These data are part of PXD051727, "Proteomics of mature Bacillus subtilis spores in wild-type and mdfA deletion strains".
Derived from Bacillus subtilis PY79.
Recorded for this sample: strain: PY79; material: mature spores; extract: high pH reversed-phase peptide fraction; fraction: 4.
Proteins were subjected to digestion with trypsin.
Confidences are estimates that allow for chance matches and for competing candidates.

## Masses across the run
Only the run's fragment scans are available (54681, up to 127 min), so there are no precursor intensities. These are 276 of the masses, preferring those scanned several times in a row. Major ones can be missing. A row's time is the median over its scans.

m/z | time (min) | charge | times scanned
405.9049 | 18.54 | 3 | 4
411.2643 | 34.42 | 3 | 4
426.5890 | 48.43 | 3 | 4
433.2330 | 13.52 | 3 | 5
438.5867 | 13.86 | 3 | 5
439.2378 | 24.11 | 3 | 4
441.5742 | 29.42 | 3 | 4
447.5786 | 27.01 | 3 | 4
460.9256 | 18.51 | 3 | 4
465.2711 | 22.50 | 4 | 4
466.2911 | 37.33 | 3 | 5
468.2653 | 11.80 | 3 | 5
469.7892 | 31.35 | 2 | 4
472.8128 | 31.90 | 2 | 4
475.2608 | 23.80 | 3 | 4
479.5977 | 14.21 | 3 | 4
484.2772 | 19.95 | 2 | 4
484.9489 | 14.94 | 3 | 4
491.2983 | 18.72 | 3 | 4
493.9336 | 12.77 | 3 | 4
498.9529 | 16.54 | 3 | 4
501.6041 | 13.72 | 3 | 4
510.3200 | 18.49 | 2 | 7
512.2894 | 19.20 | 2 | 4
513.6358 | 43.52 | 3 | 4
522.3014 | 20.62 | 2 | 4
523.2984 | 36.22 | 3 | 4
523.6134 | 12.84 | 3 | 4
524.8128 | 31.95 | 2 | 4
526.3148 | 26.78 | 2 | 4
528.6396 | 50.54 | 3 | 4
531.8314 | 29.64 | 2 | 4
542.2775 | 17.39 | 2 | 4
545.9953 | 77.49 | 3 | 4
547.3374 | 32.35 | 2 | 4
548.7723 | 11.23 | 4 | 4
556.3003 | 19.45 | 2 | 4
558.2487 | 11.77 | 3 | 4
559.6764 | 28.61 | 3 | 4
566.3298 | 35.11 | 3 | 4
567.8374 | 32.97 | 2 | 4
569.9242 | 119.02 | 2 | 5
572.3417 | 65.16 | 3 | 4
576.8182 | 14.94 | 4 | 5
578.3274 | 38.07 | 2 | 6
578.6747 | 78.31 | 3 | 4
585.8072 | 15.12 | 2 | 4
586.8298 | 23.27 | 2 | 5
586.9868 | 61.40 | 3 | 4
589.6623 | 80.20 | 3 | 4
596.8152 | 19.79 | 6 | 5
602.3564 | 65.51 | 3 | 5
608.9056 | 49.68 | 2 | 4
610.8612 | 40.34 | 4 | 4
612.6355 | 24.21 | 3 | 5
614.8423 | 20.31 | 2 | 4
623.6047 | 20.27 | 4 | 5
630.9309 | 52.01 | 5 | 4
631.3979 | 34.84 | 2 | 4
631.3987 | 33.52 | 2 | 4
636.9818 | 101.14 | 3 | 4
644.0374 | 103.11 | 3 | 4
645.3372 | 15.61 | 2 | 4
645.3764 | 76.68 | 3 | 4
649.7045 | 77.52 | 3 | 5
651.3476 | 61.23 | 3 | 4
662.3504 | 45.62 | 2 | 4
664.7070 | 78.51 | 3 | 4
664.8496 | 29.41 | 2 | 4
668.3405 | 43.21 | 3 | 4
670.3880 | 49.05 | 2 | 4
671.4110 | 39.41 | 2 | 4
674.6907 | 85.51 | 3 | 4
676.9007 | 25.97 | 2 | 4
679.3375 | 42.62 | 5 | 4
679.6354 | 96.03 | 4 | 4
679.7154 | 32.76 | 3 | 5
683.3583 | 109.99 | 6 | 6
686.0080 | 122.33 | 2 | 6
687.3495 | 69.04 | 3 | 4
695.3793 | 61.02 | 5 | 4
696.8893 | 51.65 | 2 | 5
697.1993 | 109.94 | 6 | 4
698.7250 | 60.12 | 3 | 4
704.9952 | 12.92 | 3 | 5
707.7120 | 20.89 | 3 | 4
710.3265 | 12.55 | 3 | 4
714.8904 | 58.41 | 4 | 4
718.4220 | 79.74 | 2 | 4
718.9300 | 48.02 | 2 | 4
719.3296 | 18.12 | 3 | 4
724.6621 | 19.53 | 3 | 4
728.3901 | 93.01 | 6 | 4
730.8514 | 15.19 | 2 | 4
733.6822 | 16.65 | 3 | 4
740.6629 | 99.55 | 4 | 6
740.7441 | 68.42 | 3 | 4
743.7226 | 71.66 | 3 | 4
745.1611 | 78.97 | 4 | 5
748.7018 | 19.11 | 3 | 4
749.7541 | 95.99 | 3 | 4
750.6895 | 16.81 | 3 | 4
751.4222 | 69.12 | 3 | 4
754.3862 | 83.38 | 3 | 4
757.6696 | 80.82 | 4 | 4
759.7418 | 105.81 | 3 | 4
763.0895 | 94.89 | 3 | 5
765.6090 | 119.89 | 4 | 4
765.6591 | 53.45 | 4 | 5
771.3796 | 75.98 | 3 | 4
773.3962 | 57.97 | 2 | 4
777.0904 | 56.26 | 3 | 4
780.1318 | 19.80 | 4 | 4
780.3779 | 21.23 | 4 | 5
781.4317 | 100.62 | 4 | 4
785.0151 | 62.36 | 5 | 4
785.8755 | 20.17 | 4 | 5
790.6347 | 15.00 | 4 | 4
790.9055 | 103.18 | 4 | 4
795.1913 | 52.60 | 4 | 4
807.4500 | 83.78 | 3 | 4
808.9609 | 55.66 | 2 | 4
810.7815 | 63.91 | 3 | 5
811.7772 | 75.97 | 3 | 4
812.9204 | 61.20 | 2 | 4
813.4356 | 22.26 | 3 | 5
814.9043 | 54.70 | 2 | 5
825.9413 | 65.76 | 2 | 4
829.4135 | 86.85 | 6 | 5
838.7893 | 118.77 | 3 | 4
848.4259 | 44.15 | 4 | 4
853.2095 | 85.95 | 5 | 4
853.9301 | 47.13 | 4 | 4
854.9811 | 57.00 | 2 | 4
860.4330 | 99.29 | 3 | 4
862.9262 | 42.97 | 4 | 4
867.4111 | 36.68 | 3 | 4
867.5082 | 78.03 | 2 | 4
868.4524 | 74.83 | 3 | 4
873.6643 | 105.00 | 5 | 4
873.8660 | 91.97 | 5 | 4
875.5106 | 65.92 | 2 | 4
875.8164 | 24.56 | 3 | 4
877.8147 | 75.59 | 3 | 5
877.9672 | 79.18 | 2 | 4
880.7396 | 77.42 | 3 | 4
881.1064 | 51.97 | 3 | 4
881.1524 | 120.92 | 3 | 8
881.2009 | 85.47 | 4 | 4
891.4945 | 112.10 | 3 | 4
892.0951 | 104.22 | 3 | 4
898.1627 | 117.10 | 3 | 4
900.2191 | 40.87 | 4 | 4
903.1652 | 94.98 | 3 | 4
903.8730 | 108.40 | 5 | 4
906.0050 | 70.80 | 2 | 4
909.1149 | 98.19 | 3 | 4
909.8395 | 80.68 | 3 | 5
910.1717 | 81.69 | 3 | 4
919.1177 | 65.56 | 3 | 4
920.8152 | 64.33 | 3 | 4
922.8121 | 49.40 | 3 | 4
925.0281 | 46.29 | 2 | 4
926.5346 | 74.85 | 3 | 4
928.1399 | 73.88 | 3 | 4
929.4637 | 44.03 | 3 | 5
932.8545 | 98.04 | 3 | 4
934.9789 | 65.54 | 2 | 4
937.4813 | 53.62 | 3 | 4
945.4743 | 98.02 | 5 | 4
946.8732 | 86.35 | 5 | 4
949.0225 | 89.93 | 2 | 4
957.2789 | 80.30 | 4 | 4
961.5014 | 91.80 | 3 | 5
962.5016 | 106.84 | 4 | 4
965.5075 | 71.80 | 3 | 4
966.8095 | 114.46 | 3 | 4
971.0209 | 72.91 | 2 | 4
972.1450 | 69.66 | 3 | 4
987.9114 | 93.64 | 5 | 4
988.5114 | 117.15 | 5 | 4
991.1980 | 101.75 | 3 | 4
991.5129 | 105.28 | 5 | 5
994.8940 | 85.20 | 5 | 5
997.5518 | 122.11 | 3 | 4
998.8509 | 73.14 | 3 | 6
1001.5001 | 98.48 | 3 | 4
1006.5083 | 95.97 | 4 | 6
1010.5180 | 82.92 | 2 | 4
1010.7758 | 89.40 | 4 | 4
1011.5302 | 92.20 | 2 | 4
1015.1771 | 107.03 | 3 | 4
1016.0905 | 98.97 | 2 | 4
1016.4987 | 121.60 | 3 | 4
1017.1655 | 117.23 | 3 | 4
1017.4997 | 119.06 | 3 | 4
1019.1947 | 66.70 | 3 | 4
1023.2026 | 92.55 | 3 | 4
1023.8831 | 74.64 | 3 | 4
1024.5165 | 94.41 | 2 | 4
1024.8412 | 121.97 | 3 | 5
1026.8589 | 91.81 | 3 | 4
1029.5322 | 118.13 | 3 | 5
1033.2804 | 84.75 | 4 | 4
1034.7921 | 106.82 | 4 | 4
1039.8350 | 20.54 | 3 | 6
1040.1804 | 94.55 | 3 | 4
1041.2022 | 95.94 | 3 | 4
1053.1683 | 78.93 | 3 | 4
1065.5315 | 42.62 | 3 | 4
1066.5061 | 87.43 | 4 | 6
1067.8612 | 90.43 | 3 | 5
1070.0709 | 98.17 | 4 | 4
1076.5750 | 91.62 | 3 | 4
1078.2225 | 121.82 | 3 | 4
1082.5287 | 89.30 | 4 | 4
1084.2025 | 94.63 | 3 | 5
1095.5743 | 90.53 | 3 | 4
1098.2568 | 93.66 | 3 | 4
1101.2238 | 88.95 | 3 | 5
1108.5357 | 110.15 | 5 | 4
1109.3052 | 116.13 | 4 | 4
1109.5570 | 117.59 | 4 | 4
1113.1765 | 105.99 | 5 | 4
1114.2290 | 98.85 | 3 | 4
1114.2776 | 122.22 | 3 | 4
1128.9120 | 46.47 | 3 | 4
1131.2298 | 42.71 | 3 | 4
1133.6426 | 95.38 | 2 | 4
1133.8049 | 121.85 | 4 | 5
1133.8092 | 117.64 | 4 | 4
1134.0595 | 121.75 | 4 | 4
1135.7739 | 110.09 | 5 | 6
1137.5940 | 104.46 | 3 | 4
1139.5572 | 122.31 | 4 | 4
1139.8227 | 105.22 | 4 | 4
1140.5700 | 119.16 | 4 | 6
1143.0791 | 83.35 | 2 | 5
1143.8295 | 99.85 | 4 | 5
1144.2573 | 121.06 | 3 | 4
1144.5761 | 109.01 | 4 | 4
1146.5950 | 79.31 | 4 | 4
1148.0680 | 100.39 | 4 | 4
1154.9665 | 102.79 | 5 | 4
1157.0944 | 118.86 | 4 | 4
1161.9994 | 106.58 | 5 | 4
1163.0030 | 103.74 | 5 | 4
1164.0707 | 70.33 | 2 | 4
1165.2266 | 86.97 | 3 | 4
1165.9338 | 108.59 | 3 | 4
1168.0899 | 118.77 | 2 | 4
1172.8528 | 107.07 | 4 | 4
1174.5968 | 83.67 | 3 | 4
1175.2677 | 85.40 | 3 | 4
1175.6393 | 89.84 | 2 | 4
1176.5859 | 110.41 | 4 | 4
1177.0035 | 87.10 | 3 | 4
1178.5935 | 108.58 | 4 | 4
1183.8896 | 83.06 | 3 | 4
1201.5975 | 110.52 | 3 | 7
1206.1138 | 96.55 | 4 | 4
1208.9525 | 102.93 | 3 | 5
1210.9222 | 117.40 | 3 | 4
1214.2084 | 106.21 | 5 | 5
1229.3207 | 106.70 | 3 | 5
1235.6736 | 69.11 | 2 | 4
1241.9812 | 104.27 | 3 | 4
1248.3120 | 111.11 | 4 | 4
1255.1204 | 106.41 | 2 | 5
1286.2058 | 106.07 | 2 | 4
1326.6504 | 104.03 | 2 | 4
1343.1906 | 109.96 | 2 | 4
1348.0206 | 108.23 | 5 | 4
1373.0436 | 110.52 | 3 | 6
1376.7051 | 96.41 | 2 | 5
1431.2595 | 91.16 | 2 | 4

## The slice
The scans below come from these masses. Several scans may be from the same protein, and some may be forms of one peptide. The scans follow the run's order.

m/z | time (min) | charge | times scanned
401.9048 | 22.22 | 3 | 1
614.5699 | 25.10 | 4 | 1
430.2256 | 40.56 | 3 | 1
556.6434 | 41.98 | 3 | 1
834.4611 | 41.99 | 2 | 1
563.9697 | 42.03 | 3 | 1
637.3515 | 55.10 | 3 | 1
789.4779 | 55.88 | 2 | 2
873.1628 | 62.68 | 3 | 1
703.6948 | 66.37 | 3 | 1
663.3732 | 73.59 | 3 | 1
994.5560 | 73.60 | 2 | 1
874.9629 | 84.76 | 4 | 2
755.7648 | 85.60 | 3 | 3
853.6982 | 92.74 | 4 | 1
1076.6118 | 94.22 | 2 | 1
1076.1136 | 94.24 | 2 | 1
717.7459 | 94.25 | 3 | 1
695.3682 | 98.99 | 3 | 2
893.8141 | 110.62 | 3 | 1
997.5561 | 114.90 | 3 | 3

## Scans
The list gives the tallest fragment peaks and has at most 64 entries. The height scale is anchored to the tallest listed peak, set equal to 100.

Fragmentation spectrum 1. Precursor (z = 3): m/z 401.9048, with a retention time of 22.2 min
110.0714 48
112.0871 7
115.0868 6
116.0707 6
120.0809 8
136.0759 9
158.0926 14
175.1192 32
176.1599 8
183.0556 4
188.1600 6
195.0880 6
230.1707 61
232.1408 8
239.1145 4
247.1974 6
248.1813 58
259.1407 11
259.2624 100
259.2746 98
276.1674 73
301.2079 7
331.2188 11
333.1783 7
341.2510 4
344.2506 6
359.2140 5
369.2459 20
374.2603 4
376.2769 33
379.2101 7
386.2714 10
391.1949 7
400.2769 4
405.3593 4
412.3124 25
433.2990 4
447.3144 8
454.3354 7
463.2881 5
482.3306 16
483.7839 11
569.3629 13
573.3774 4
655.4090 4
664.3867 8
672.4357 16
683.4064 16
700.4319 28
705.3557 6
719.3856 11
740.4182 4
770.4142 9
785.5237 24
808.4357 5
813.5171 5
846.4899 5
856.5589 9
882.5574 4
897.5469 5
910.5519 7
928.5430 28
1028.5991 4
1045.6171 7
Assignment: (+229.16)-RISNLDTR
Certainty: 0.99
Protein: Type II restriction enzyme BsuMI component YdiR (ydiR, O35025)
Peak identities: 175.12 = y1; 276.17 = y2; 391.19 = y3; 705.36 = y6; 386.27 = b1; 700.43 = b4; 813.52 = b5; 928.54 = b6; 158.09 = y1-NH3; 259.14 = y2-NH3; 482.33 = b2-NH3; 569.36 = b3-NH3; 683.41 = b4-NH3; 672.44 = a4; 785.52 = a5; 112.09 = immonium R-NH3; 230.17 = tag ion

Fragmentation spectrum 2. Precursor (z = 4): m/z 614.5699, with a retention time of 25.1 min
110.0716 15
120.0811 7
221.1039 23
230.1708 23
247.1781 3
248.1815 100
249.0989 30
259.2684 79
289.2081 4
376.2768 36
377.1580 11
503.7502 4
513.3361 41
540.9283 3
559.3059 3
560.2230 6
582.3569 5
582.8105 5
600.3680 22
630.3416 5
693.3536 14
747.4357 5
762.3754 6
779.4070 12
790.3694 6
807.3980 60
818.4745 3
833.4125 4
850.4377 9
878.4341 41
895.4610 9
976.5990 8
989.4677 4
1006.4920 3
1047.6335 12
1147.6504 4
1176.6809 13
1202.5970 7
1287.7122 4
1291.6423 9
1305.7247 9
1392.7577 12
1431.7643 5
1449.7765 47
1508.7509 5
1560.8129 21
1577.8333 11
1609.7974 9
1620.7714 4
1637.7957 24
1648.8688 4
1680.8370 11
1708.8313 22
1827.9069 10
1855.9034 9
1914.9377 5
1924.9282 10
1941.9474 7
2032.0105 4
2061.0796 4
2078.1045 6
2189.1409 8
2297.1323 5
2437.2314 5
Assignment: unidentified

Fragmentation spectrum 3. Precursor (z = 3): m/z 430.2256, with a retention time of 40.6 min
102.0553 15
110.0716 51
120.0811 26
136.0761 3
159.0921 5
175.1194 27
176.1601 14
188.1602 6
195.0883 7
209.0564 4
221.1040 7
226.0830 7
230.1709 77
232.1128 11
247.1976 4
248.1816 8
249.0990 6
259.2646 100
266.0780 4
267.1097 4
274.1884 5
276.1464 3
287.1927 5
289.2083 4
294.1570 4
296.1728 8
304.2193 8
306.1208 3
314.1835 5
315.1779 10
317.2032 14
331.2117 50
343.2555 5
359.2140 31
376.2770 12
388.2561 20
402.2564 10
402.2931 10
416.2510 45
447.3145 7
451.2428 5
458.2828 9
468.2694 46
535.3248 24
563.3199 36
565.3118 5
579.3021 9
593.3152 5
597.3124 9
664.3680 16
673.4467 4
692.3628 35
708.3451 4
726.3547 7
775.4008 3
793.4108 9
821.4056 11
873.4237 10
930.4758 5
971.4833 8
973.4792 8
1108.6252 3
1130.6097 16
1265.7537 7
Assignment: (+229.16)-WFEEHGVR
Certainty: 0.99
Protein: NADH dehydrogenase-like protein YutJ (yutJ, O32117)
Peak identities: 175.12 = y1; 274.19 = y2; 331.21 = y3; 468.27 = y4; 597.31 = y5; 726.35 = y6; 873.42 = y7; 416.25 = b1; 563.32 = b2; 692.36 = b3; 821.41 = b4; 314.18 = y3-NH3; 451.24 = y4-NH3; 579.30 = y5-H2O; 708.35 = y6-H2O; 388.26 = a1; 535.32 = a2; 664.37 = a3; 793.41 = a4; 195.09 = internal-HG; 249.10 = internal-EH-H2O; 267.11 = internal-EH; 294.16 = internal-HGV; 102.06 = immonium E; 110.07 = immonium H; 120.08 = immonium F; 159.09 = immonium W; 230.17 = tag ion

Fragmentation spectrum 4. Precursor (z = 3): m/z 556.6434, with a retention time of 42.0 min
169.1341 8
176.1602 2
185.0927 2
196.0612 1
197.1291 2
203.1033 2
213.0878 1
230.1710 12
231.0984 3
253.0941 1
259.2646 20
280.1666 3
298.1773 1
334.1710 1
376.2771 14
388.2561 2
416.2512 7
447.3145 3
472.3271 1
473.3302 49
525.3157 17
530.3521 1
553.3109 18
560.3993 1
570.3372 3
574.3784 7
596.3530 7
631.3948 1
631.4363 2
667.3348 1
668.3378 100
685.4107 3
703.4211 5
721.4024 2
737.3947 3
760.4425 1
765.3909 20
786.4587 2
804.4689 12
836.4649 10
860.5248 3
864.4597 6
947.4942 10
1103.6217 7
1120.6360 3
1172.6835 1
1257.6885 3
Assignment: (+229.16)-WHDPVTETPK(+229.16)
Certainty: 0.99
Protein: Laccase (cotA, P07788)
Peak identities: 376.28 = y1; 473.33 = y2; 574.38 = y3; 703.42 = y4; 804.47 = y5; 416.25 = b1; 553.31 = b2; 668.34 = b3; 765.39 = b4; 864.46 = b5; 685.41 = y4-H2O; 786.46 = y5-H2O; 947.49 = b6-H2O; 388.26 = a1; 525.32 = a2; 737.39 = a4; 836.46 = a5; 169.13 = internal-PV-CO; 185.09 = internal-DP-CO; 197.13 = internal-PV; 203.10 = internal-TE-CO; 213.09 = internal-DP; 231.10 = internal-TE; 253.09 = internal-HD; 280.17 = internal-PVT-H2O; 298.18 = internal-PVT; 230.17 = tag ion

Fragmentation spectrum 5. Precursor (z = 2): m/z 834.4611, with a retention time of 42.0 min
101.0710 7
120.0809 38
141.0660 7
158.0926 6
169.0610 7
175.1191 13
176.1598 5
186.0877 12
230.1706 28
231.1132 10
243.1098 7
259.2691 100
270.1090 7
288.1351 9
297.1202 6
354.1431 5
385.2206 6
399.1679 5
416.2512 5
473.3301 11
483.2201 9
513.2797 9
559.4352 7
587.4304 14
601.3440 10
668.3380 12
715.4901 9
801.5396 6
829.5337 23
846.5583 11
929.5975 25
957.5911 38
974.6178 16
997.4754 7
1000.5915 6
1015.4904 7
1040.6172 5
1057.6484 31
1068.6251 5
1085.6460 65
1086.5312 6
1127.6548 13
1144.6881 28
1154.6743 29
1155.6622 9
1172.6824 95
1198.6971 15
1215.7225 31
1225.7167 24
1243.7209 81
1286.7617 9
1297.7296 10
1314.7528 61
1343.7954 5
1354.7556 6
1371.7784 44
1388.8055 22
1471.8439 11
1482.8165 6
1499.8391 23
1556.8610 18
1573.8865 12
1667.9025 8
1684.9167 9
Same neutral mass as scan 4, in a different charge state and at about the same time. The peaks in common include that scan's b1, b3 and y2.
Assignment: (+229.16)-WHDPVTETPK(+229.16)
Certainty: 0.90
Protein: Laccase (cotA, P07788)
Peak identities: 473.33 = y2; 1000.59 = y7; 416.25 = b1; 668.34 = b3; 230.17 = tag ion

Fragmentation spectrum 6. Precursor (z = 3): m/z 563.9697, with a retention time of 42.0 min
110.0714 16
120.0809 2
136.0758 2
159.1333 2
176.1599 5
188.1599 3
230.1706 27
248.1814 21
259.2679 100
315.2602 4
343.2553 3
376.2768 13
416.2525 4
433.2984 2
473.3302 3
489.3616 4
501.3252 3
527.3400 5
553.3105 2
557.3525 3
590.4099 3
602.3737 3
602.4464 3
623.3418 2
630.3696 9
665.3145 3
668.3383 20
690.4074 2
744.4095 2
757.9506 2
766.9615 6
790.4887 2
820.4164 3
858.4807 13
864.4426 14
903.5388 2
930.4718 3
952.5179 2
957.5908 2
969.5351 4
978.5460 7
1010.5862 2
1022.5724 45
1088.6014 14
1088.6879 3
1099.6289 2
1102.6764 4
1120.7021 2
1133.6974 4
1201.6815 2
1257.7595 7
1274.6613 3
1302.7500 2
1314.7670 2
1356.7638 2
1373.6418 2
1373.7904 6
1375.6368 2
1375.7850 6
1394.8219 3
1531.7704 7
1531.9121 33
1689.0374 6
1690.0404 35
Compared with scan 4, the neutral mass is about 21.98 Da heavier. Recurring here: scan 4's b1, b2, b3, y1 and y2.
Assignment: (+229.16)-WHDPVTETPK(+229.16), carrying a sodium ion in place of a proton (+21.982 Da) at an undetermined site
Certainty: 0.90
Protein: Laccase (cotA, P07788)
Peak identities: 376.28 = y1; 473.33 = y2; 1022.57 = y7; 1274.66 = y9; 416.25 = b1; 553.31 = b2; 668.34 = b3; 557.35 = y3-NH3; 110.07 = immonium H; 230.17 = tag ion

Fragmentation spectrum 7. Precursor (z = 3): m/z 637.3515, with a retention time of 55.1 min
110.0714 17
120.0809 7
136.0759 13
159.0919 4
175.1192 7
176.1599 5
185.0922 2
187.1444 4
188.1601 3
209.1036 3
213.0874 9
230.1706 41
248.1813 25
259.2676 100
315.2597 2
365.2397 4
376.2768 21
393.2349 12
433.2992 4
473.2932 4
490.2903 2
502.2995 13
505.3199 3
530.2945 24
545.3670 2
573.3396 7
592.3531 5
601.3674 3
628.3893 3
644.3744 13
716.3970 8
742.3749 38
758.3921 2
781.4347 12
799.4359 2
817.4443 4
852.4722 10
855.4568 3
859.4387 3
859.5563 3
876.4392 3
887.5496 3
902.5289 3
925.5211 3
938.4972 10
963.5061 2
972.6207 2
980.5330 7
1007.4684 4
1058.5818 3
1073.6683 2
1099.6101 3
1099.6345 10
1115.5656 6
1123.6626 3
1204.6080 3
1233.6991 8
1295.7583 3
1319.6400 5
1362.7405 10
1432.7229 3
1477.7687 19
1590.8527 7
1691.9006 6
Assignment: GWK(+229.16)DTIQAHAGEVLR
Certainty: 0.99
Protein: Laccase (cotA, P07788)
Peak identities: 175.12 = y1; 573.34 = y5; 644.37 = y6; 781.43 = y7; 852.47 = y8; 980.53 = y9; 601.37 = b3; 716.40 = b4; 817.44 = b5; 1058.58 = b7; 963.51 = y9-NH3; 799.44 = b5-H2O; 110.07 = immonium H; 159.09 = immonium W; 230.17 = tag ion

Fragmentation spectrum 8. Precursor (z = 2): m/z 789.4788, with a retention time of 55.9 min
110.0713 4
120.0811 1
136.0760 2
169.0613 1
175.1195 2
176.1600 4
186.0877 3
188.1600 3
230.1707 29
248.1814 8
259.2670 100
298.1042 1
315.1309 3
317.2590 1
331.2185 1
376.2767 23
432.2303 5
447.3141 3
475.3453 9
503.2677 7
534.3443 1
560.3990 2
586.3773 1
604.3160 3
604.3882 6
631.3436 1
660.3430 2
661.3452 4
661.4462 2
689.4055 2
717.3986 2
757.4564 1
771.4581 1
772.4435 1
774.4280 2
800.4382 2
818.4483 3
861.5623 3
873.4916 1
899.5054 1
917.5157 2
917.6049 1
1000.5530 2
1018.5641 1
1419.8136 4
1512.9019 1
Assignment: (+229.16)-TGDTITVTIAK(+229.16)
Certainty: 0.99
Protein: Glucokinase (glcK, P54495)
Peak identities: 376.28 = y1; 447.31 = y2; 560.40 = y3; 661.45 = y4; 861.56 = y6; 331.22 = b1; 503.27 = b3; 604.32 = b4; 717.40 = b5; 818.45 = b6; 917.52 = b7; 1018.56 = b8; 800.44 = b6-H2O; 899.51 = b7-H2O; 1000.55 = b8-H2O; 689.41 = a5; 230.17 = tag ion

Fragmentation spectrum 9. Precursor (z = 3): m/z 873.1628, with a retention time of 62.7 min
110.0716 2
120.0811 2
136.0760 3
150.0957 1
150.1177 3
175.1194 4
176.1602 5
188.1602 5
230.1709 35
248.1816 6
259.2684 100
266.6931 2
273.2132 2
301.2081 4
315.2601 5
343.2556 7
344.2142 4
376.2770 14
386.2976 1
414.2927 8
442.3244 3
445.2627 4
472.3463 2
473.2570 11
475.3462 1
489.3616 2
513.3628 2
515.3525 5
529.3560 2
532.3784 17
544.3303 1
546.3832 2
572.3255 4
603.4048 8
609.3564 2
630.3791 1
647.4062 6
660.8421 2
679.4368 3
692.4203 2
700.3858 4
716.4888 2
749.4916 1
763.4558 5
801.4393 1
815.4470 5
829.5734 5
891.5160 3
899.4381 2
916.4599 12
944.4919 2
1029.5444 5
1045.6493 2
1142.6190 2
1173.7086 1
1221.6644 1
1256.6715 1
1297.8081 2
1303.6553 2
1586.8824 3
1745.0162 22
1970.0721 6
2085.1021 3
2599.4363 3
Assignment: (+229.16)-LAGTQDEYGRPVLLLN(+0.98)N(+0.98)K(+229.16)R
Certainty: 0.85
Other contenders: something unlisted, 0.15
Protein: Laccase (cotA, P07788)
Peak identities: 175.12 = y1; 532.38 = y2; 266.69 = y2 2+; 647.41 = y3; 1297.81 = y9; 343.26 = b1; 414.29 = b2; 815.45 = b6; 944.49 = b7; 660.84 = b10 2+; 515.35 = y2-NH3; 630.38 = y3-NH3; 1303.66 = b10-NH3; 315.26 = a1; 386.30 = a2; 136.08 = immonium Y; 230.17 = tag ion

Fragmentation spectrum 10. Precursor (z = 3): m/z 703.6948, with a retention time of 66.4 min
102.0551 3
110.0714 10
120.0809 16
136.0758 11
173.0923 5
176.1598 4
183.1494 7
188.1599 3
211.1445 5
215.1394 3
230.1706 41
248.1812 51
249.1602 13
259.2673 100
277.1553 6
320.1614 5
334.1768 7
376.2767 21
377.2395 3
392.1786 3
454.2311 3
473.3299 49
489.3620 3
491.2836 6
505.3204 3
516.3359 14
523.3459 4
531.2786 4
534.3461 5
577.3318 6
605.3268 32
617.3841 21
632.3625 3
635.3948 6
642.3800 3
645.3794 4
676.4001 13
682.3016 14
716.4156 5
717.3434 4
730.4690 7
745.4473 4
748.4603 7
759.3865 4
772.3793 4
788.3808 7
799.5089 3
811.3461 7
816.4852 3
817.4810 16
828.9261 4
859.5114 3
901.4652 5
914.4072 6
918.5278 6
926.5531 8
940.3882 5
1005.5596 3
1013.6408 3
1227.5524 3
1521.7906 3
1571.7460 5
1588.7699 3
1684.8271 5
Assignment: (+229.16)-WN(+0.98)GEALPESM(+15.99)PQFK(+229.16)
Certainty: 0.80
Other contenders: something unlisted, 0.20
Protein: NADH dehydrogenase-like protein YutJ (yutJ, O32117), if the peptide is right
Peak identities: 376.28 = y1; 523.35 = y2; 748.46 = y4; 1521.79 = y11; 531.28 = b2; 717.34 = b4; 788.38 = b5; 901.47 = b6; 918.53 = y6-CH4SO; 102.06 = immonium E; 120.08 = immonium F; 230.17 = tag ion

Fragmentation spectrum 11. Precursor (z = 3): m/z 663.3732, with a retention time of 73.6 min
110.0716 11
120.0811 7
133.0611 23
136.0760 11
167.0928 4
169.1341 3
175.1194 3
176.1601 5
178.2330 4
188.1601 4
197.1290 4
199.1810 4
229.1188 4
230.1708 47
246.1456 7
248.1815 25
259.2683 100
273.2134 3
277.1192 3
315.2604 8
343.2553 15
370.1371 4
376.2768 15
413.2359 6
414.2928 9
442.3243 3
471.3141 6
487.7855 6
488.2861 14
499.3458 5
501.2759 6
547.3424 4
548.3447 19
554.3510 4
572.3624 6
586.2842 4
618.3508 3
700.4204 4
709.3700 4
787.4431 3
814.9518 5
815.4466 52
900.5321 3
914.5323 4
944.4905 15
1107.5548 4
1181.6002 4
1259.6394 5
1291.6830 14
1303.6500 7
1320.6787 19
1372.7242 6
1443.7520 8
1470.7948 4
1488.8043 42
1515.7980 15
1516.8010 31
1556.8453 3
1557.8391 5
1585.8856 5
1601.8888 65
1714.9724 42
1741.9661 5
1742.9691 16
Compared with scan 9, this peptide measures about 629.37 Da lighter. The peaks in common include scan 9's b1, b2, b6 and b7.
Assignment: (+229.16)-LAGTQDEYGRPVLLLN
Certainty: 0.99
Protein: Laccase (cotA, P07788)
Peak identities: 133.06 = y1; 246.15 = y2; 343.26 = b1; 414.29 = b2; 471.31 = b3; 572.36 = b4; 700.42 = b5; 815.45 = b6; 944.49 = b7; 1107.55 = b8; 1320.68 = b10; 709.37 = b11 2+; 1516.80 = b12; 1742.97 = b14; 229.12 = y2-NH3; 554.35 = b4-H2O; 1303.65 = b10-NH3; 315.26 = a1; 1488.80 = a12; 1714.97 = a14; 136.08 = immonium Y; 230.17 = tag ion

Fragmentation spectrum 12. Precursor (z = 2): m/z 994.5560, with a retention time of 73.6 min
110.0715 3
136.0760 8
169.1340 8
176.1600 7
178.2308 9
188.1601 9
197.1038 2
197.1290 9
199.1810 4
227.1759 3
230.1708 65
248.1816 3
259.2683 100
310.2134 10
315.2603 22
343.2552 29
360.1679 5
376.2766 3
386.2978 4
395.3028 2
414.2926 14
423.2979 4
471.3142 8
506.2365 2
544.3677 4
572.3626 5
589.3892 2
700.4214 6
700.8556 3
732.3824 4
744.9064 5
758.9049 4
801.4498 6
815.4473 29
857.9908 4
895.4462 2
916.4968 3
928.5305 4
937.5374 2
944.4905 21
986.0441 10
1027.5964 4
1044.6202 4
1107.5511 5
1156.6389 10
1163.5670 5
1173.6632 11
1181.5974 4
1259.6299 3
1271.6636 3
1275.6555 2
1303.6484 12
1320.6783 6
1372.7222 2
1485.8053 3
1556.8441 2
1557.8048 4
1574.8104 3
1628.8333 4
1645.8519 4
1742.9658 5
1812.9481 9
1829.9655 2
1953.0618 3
The same neutral mass as scan 11, at another charge and at about the same time. Recurring here: scan 11's b3, b4, b5, b6, b7, b8, b10 and b14.
Assignment: (+229.16)-LAGTQDEYGRPVLLLN
Certainty: 0.99
Protein: Laccase (cotA, P07788)
Peak identities: 1044.62 = y9; 1173.66 = y10; 1574.81 = y14; 1645.85 = y15; 343.26 = b1; 414.29 = b2; 471.31 = b3; 572.36 = b4; 700.42 = b5; 815.45 = b6; 944.49 = b7; 1107.55 = b8; 1320.68 = b10; 758.90 = b12 2+; 1742.97 = b14; 928.53 = b15 2+; 1027.60 = y9-NH3; 1156.64 = y10-NH3; 1271.66 = y11-NH3; 1557.80 = y14-NH3; 1628.83 = y15-NH3; 1303.65 = b10-NH3; 700.86 = b11-NH3 2+; 315.26 = a1; 386.30 = a2; 544.37 = a4; 916.50 = a7; 986.04 = parent-NH3 2+; 169.13 = internal-PV-CO; 197.13 = internal-PV; 199.18 = internal-LL-CO; 227.18 = internal-LL; 310.21 = internal-PVL; 423.30 = internal-PVLL; 506.24 = internal-EYGR; 136.08 = immonium Y; 230.17 = tag ion

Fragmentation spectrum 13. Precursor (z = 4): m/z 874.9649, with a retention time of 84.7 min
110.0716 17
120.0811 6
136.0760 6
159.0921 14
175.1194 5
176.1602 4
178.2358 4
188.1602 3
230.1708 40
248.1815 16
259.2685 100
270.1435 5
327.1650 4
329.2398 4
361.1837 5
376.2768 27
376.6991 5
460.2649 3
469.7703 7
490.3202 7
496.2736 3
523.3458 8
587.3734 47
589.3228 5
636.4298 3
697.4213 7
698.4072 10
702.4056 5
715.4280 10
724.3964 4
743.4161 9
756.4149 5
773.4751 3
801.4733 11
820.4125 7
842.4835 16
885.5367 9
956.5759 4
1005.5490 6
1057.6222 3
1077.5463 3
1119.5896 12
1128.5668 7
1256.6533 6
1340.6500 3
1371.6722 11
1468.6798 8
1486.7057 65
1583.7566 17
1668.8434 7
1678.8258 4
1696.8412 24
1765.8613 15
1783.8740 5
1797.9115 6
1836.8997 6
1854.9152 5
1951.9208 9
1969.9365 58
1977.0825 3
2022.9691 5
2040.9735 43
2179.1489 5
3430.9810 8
Assignment: (+229.16)-VEEGVVYNHDDPISADAIVWTAGIQPNK(+229.16) selected as M+1
Certainty: 0.99
Protein: NADH dehydrogenase-like protein YutJ (yutJ, O32117)
Peak identities: 376.28 = y1; 490.32 = y2; 587.37 = y3; 715.43 = y4; 885.54 = y6; 956.58 = y7; 1057.62 = y8; 329.24 = b1; 743.42 = b5; 842.48 = b6; 1005.55 = b7; 1119.59 = b8; 1256.65 = b9; 1371.67 = b10; 1486.71 = b11; 1583.76 = b12; 1696.84 = b13; 1783.87 = b14; 1854.92 = b15; 1969.94 = b16; 2040.97 = b17; 697.42 = y4-H2O; 698.41 = y4-NH3; 1678.83 = b13-H2O; 1765.86 = b14-H2O; 1836.90 = b15-H2O; 1951.92 = b16-H2O; 2022.97 = b17-H2O; 1668.84 = a13; 110.07 = immonium H; 136.08 = immonium Y; 159.09 = immonium W; 230.17 = tag ion

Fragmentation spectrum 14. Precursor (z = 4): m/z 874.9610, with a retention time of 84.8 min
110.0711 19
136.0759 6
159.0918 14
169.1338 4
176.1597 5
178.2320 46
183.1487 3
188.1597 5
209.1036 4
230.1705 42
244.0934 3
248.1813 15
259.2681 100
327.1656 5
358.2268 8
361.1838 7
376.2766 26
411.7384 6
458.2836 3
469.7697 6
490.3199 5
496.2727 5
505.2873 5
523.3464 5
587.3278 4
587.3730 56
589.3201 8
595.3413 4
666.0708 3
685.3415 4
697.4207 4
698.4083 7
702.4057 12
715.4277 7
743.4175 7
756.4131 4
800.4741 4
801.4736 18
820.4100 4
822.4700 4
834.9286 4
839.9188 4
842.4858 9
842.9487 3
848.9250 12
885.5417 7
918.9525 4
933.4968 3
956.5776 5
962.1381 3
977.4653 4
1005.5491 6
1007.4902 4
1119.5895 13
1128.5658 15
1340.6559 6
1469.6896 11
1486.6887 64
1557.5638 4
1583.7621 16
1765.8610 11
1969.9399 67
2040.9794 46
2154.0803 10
Assignment: (+229.16)-VEEGVVYNHDDPISADAIVWTAGIQPNK(+229.16) selected as M+1
Certainty: 0.99
Protein: NADH dehydrogenase-like protein YutJ (yutJ, O32117)
Peak identities: 376.28 = y1; 490.32 = y2; 587.37 = y3; 715.43 = y4; 885.54 = y6; 956.58 = y7; 458.28 = b2; 587.33 = b3; 743.42 = b5; 842.49 = b6; 1005.55 = b7; 1119.59 = b8; 1583.76 = b12; 848.93 = b13 2+; 1969.94 = b16; 2040.98 = b17; 2154.08 = b18; 697.42 = y4-H2O; 698.41 = y4-NH3; 1469.69 = b11-NH3; 839.92 = b13-H2O 2+; 1765.86 = b14-H2O; 918.95 = b15-H2O 2+; 110.07 = immonium H; 136.08 = immonium Y; 159.09 = immonium W; 230.17 = tag ion

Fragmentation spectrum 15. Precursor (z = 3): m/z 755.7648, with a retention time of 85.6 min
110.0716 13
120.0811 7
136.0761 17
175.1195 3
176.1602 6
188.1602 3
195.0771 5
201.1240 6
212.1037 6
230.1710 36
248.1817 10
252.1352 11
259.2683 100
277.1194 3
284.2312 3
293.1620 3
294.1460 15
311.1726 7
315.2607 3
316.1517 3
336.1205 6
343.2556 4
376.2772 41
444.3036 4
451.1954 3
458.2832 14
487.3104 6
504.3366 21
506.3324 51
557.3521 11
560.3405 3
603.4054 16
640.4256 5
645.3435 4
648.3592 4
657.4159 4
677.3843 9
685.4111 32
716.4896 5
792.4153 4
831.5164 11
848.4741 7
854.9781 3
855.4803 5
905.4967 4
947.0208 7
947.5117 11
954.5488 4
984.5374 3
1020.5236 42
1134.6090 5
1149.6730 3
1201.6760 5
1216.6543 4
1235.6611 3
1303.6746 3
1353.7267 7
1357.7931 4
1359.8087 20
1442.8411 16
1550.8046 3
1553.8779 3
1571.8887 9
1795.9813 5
Assignment: (+229.16)-LDVQYGDITSIDIVQK(+229.16)
Certainty: 0.99
Protein: NADH dehydrogenase-like protein YutJ (yutJ, O32117)
Peak identities: 376.28 = y1; 504.34 = y2; 603.41 = y3; 716.49 = y4; 831.52 = y5; 854.98 = y13 2+; 343.26 = b1; 458.28 = b2; 557.35 = b3; 685.41 = b4; 848.47 = b5; 905.50 = b6; 1020.52 = b7; 487.31 = y2-NH3; 1216.65 = b9-H2O; 1303.67 = b10-H2O; 315.26 = a1; 657.42 = a4; 316.15 = internal-SID; 336.12 = internal-YGD; 136.08 = immonium Y; 230.17 = tag ion

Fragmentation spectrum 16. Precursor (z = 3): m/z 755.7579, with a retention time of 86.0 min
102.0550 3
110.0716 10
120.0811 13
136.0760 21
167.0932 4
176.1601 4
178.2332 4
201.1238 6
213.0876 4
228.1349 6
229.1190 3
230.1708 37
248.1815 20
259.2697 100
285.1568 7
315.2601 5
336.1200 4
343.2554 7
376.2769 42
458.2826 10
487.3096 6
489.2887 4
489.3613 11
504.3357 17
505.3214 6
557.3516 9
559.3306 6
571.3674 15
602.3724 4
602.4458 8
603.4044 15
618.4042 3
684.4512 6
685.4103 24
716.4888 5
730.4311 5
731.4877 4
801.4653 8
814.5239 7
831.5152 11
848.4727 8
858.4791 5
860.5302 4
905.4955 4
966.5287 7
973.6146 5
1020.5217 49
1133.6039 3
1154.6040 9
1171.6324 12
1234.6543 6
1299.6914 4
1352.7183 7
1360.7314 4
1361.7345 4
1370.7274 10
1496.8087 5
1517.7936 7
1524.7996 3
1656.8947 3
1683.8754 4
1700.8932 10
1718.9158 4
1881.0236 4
The same precursor as scan 15 and at about the same time. Recurring here: scan 15's b5, b6, b7, y1, y2, y3, y4 and y5.
Assignment: (+229.16)-LDVQYGDITSIDIVQK(+229.16)
Certainty: 0.90
Protein: NADH dehydrogenase-like protein YutJ (yutJ, O32117)
Peak identities: 376.28 = y1; 504.34 = y2; 603.40 = y3; 716.49 = y4; 831.52 = y5; 343.26 = b1; 458.28 = b2; 557.35 = b3; 685.41 = b4; 848.47 = b5; 905.50 = b6; 1020.52 = b7; 1133.60 = b8; 1234.65 = b9; 487.31 = y2-NH3; 315.26 = a1; 336.12 = internal-YGD; 136.08 = immonium Y; 230.17 = tag ion

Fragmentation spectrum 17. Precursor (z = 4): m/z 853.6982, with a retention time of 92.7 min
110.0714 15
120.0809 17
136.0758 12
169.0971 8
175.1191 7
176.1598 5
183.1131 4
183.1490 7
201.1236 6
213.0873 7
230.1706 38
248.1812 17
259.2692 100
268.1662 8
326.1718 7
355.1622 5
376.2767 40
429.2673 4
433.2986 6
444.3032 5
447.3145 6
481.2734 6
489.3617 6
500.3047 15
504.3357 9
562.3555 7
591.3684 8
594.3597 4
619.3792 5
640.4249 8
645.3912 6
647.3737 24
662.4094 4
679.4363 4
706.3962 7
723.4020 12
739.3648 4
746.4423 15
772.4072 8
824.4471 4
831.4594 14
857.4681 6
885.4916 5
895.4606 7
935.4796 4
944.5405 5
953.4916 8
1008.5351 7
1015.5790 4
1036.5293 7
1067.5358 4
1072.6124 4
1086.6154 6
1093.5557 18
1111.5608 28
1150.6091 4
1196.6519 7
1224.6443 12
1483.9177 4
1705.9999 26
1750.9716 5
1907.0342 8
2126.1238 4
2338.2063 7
Assignment: (+229.16)-NHLETETGIPAVIENDANIAALGEM(+15.99)WK(+229.16) selected as M+1
Certainty: 0.80
Other contenders: something unlisted, 0.20
Protein: Glucokinase (glcK, P54495), if the peptide is right
Peak identities: 376.28 = y1; 562.36 = y2; 895.46 = y5; 1008.54 = y6; 1150.61 = y8; 481.27 = b2; 594.36 = b3; 723.40 = b4; 824.45 = b5; 953.49 = b6; 1111.56 = b8; 1224.64 = b9; 645.39 = y3-CH4SO; 831.46 = y5-CH4SO; 944.54 = y6-CH4SO; 1015.58 = y7-CH4SO; 1086.62 = y8-CH4SO; 935.48 = b6-H2O; 1036.53 = b7-H2O; 1093.56 = b8-H2O; 1196.65 = a9; 268.17 = internal-GIP; 110.07 = immonium H; 230.17 = tag ion

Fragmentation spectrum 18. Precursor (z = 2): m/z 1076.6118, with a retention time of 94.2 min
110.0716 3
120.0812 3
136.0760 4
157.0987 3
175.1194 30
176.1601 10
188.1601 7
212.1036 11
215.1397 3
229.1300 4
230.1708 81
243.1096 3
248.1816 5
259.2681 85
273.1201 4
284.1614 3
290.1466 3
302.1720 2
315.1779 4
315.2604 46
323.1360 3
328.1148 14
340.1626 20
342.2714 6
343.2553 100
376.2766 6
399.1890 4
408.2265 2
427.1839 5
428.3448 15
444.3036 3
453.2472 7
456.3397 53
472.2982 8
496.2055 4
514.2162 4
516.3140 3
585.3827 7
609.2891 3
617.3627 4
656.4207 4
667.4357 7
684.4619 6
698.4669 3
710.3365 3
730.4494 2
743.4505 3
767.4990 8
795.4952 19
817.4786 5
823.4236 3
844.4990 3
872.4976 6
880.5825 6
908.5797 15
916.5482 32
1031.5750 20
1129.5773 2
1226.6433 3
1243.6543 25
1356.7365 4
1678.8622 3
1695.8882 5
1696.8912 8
Assignment: (+229.16)-LLPNQLPDDVSITLIDR selected as M+1
Certainty: 0.90
Protein: NADH dehydrogenase-like protein YutJ (yutJ, O32117)
Peak identities: 175.12 = y1; 290.15 = y2; 516.31 = y4; 617.36 = y5; 730.45 = y6; 817.48 = y7; 916.55 = y8; 1031.58 = y9; 1243.65 = y11; 1356.74 = y12; 1695.89 = y15; 343.26 = b1; 456.34 = b2; 667.44 = b4; 795.50 = b5; 908.58 = b6; 273.12 = y2-NH3; 1129.58 = y10-NH3; 1678.86 = y15-NH3; 315.26 = a1; 428.34 = a2; 767.50 = a5; 880.58 = a6; 212.10 = internal-PN; 215.14 = internal-IT; 243.11 = internal-NQ; 284.16 = internal-SIT-H2O; 302.17 = internal-SIT; 328.11 = internal-PDD; 340.16 = internal-PNQ; 427.18 = internal-PDDV; 453.25 = internal-LPNQ; 514.22 = internal-PDDVS; 230.17 = tag ion; 1696.89 = y15 isotope

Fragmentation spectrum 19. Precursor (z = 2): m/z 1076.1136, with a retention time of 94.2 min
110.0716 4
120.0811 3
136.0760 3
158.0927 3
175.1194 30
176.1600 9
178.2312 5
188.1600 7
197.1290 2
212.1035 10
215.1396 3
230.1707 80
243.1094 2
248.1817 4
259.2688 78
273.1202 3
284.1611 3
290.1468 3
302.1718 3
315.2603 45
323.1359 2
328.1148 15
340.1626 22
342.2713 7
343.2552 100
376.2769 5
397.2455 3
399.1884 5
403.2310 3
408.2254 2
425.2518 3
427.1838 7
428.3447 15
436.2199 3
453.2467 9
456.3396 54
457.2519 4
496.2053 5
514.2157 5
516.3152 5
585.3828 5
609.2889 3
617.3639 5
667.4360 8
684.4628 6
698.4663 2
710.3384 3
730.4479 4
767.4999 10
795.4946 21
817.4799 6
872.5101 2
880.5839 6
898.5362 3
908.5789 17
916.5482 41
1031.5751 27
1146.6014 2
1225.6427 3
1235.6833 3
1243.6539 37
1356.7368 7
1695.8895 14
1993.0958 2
Assignment: (+229.16)-LLPNQLPDDVSITLIDR
Certainty: 0.99
Protein: NADH dehydrogenase-like protein YutJ (yutJ, O32117)
Peak identities: 175.12 = y1; 290.15 = y2; 403.23 = y3; 516.32 = y4; 617.36 = y5; 730.45 = y6; 817.48 = y7; 916.55 = y8; 1031.58 = y9; 1146.60 = y10; 1243.65 = y11; 1356.74 = y12; 1695.89 = y15; 343.26 = b1; 456.34 = b2; 667.44 = b4; 795.49 = b5; 908.58 = b6; 1235.68 = b9; 158.09 = y1-NH3; 273.12 = y2-NH3; 898.54 = y8-H2O; 1225.64 = y11-H2O; 315.26 = a1; 428.34 = a2; 767.50 = a5; 880.58 = a6; 197.13 = internal-IT-H2O; 212.10 = internal-PN; 215.14 = internal-IT; 243.11 = internal-NQ; 284.16 = internal-SIT-H2O; 302.17 = internal-SIT; 328.11 = internal-PDD; 340.16 = internal-PNQ; 427.18 = internal-PDDV; 453.25 = internal-LPNQ; 514.22 = internal-PDDVS; 230.17 = tag ion

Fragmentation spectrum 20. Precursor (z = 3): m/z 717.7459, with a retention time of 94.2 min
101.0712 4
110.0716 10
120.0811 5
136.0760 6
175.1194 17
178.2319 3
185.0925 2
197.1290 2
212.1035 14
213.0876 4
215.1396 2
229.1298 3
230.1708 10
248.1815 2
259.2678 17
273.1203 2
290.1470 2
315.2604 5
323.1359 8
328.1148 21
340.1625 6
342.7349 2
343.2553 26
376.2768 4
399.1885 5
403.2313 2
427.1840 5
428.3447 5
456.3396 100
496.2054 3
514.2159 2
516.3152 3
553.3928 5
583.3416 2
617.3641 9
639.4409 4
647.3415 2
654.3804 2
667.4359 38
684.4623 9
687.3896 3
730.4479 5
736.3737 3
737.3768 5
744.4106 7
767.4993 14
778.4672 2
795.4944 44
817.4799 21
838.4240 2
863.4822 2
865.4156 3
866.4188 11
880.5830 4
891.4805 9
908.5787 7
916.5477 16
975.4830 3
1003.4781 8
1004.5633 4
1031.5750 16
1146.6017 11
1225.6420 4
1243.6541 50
Same neutral mass as scan 19, at another charge and at about the same time. Shared peaks include scan 19's y4, y5, y6, y7, y8, y9, y10 and y11.
Assignment: (+229.16)-LLPNQLPDDVSITLIDR
Certainty: 0.99
Protein: NADH dehydrogenase-like protein YutJ (yutJ, O32117)
Peak identities: 175.12 = y1; 290.15 = y2; 403.23 = y3; 516.32 = y4; 617.36 = y5; 730.45 = y6; 817.48 = y7; 916.55 = y8; 1031.58 = y9; 1146.60 = y10; 1243.65 = y11; 343.26 = b1; 456.34 = b2; 553.39 = b3; 667.44 = b4; 795.49 = b5; 908.58 = b6; 273.12 = y2-NH3; 1225.64 = y11-H2O; 778.47 = b5-NH3; 315.26 = a1; 428.34 = a2; 639.44 = a4; 767.50 = a5; 880.58 = a6; 185.09 = internal-PD-CO; 197.13 = internal-IT-H2O; 212.10 = internal-PN; 213.09 = internal-PD; 215.14 = internal-IT; 328.11 = internal-PDD; 340.16 = internal-PNQ; 427.18 = internal-PDDV; 514.22 = internal-PDDVS; 101.07 = immonium Q; 230.17 = tag ion

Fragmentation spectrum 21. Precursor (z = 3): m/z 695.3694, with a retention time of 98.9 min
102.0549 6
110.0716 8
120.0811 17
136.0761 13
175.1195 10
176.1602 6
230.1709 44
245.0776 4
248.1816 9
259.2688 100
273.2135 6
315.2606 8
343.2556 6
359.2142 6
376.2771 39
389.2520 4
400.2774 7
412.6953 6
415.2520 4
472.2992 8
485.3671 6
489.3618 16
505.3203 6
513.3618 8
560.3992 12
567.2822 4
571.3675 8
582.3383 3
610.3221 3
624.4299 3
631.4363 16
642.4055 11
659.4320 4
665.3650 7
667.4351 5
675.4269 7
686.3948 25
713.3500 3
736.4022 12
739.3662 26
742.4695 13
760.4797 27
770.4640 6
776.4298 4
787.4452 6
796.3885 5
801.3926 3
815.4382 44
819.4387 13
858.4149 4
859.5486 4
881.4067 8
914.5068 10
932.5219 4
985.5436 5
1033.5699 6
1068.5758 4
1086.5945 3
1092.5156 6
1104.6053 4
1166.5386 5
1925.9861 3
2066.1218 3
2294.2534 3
Assignment: (+229.16)-ELLGDDLYAQVM(+15.99)DK(+229.16)
Certainty: 0.45
Other contenders: something unlisted, 0.55
Protein: Phage scaffolding protein (P5658_25340, A0AC61YXA5), if the peptide is right
Peak identities: 376.28 = y1; 359.21 = b1; 472.30 = b2; 642.41 = b4; 985.54 = b7; 713.35 = y10-NH3 2+; 102.05 = immonium E; 136.08 = immonium Y; 230.17 = tag ion

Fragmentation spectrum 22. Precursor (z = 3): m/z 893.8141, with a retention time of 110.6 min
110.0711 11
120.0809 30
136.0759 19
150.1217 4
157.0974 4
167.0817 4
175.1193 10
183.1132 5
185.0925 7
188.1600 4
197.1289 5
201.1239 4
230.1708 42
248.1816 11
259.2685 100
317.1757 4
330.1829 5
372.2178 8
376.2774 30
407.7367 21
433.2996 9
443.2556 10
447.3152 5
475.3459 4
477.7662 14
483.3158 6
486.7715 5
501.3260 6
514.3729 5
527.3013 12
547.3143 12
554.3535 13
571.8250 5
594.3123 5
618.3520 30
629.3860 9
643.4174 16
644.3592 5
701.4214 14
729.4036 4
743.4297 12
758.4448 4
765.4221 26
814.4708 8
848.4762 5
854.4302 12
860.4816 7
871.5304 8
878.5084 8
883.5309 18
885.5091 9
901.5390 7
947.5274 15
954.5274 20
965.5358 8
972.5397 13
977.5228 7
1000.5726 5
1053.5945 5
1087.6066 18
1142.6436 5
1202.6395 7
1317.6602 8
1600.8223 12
Assignment: (+229.16)-M(+15.99)AVAFISIPSVDDSELDELIIR selected as M+1
Certainty: 0.99
Protein: Type II restriction enzyme BsuMI component YdiR (ydiR, O35025)
Peak identities: 175.12 = y1; 514.37 = y4; 643.42 = y5; 758.44 = y6; 871.53 = y7; 1000.57 = y8; 1087.61 = y9; 1202.64 = y10; 1317.66 = y11; 1600.82 = y14; 547.31 = b3; 618.35 = b4; 765.42 = b5; 878.51 = b6; 965.54 = b7; 483.32 = b3-CH4SO; 554.35 = b4-CH4SO; 701.42 = b5-CH4SO; 901.54 = b7-CH4SO; 947.53 = b7-H2O; 120.08 = immonium F; 230.17 = tag ion

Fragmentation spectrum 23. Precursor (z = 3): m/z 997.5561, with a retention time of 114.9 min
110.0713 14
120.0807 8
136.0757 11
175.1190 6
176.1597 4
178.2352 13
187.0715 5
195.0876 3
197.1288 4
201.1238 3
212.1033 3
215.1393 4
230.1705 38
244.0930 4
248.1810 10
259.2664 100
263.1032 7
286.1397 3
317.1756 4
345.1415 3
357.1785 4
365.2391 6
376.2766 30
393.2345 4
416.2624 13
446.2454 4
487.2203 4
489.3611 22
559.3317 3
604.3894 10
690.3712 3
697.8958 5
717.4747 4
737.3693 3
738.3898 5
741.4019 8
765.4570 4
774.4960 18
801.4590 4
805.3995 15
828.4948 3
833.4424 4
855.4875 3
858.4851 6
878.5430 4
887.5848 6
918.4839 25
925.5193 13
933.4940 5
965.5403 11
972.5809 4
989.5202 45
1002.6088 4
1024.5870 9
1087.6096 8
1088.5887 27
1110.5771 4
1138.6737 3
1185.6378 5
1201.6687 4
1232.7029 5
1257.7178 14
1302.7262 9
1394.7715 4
Assignment: no confident match
Some peaks fit a peptide that may have been co-isolated: (+229.16)-AM(+15.99)LEDIAVLTGGEVITEDLGLDLK(+229.16) (3+), giving 376.28 = y1; 489.36 = y2; 604.39 = y3; 690.37 = b4; 717.47 = y4; 774.50 = y5; 805.40 = b5; 918.48 = b6; 989.52 = b7; 1002.61 = y7; 1088.59 = b8; 1201.67 = b9; 1302.73 = b10

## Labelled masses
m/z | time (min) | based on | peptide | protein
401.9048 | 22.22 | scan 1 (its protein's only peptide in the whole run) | (+229.16)-RISNLDTR | ydiR (rests on one peptide)
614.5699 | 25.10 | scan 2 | unknown | -
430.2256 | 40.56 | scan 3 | (+229.16)-WFEEHGVR | yutJ
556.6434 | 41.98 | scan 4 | (+229.16)-WHDPVTETPK(+229.16) | cotA
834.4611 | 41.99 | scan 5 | (+229.16)-WHDPVTETPK(+229.16) | cotA
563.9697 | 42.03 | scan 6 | (+229.16)-WHDPVTETPK(+229.16), carrying a sodium ion in place of a proton (+21.982 Da) at an undetermined site | cotA
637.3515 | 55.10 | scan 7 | GWK(+229.16)DTIQAHAGEVLR | cotA
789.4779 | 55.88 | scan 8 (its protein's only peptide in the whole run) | (+229.16)-TGDTITVTIAK(+229.16) | glcK (rests on one peptide)
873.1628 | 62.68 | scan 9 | (+229.16)-LAGTQDEYGRPVLLLN(+0.98)N(+0.98)K(+229.16)R | cotA
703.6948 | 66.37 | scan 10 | (+229.16)-WN(+0.98)GEALPESM(+15.99)PQFK(+229.16) (uncertain) | yutJ, if the peptide is right
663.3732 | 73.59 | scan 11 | (+229.16)-LAGTQDEYGRPVLLLN | cotA
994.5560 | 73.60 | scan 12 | (+229.16)-LAGTQDEYGRPVLLLN | cotA
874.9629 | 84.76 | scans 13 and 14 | (+229.16)-VEEGVVYNHDDPISADAIVWTAGIQPNK(+229.16) selected as M+1 | yutJ
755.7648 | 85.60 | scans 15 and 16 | (+229.16)-LDVQYGDITSIDIVQK(+229.16) | yutJ
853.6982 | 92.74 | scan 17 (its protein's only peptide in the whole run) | (+229.16)-NHLETETGIPAVIENDANIAALGEM(+15.99)WK(+229.16) selected as M+1 (uncertain) | glcK, if the peptide is right (rests on one peptide)
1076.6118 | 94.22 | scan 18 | (+229.16)-LLPNQLPDDVSITLIDR selected as M+1 | yutJ
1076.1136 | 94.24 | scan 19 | (+229.16)-LLPNQLPDDVSITLIDR | yutJ
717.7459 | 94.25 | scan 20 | (+229.16)-LLPNQLPDDVSITLIDR | yutJ
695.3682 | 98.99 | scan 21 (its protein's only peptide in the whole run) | (+229.16)-ELLGDDLYAQVM(+15.99)DK(+229.16) (only a guess) | Phage scaffolding protein (A0AC61YXA5), if the peptide is right (rests on one peptide)
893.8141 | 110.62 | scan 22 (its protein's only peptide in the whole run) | (+229.16)-M(+15.99)AVAFISIPSVDDSELDELIIR selected as M+1 | ydiR (rests on one peptide)
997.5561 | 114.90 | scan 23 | unknown | -

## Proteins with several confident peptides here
- Scans 1 and 22: 2 peptides of Type II restriction enzyme BsuMI component YdiR (ydiR, O35025). These scans cover residues 56-63 and 76-97 of its 313 residues.
- Scans 3, 13, 14, 15, 16, 18, 19 and 20: 4 peptides of NADH dehydrogenase-like protein YutJ (yutJ, O32117). These scans cover residues 20-36, 69-84, 193-200 and 210-237 of its 355 residues. Scan 10 may belong here too.
- Scans 4, 5, 6, 7, 9, 11 and 12: 4 peptides of Laccase (cotA, P07788). These scans cover residues 374-402 and 462-476 of its 513 residues.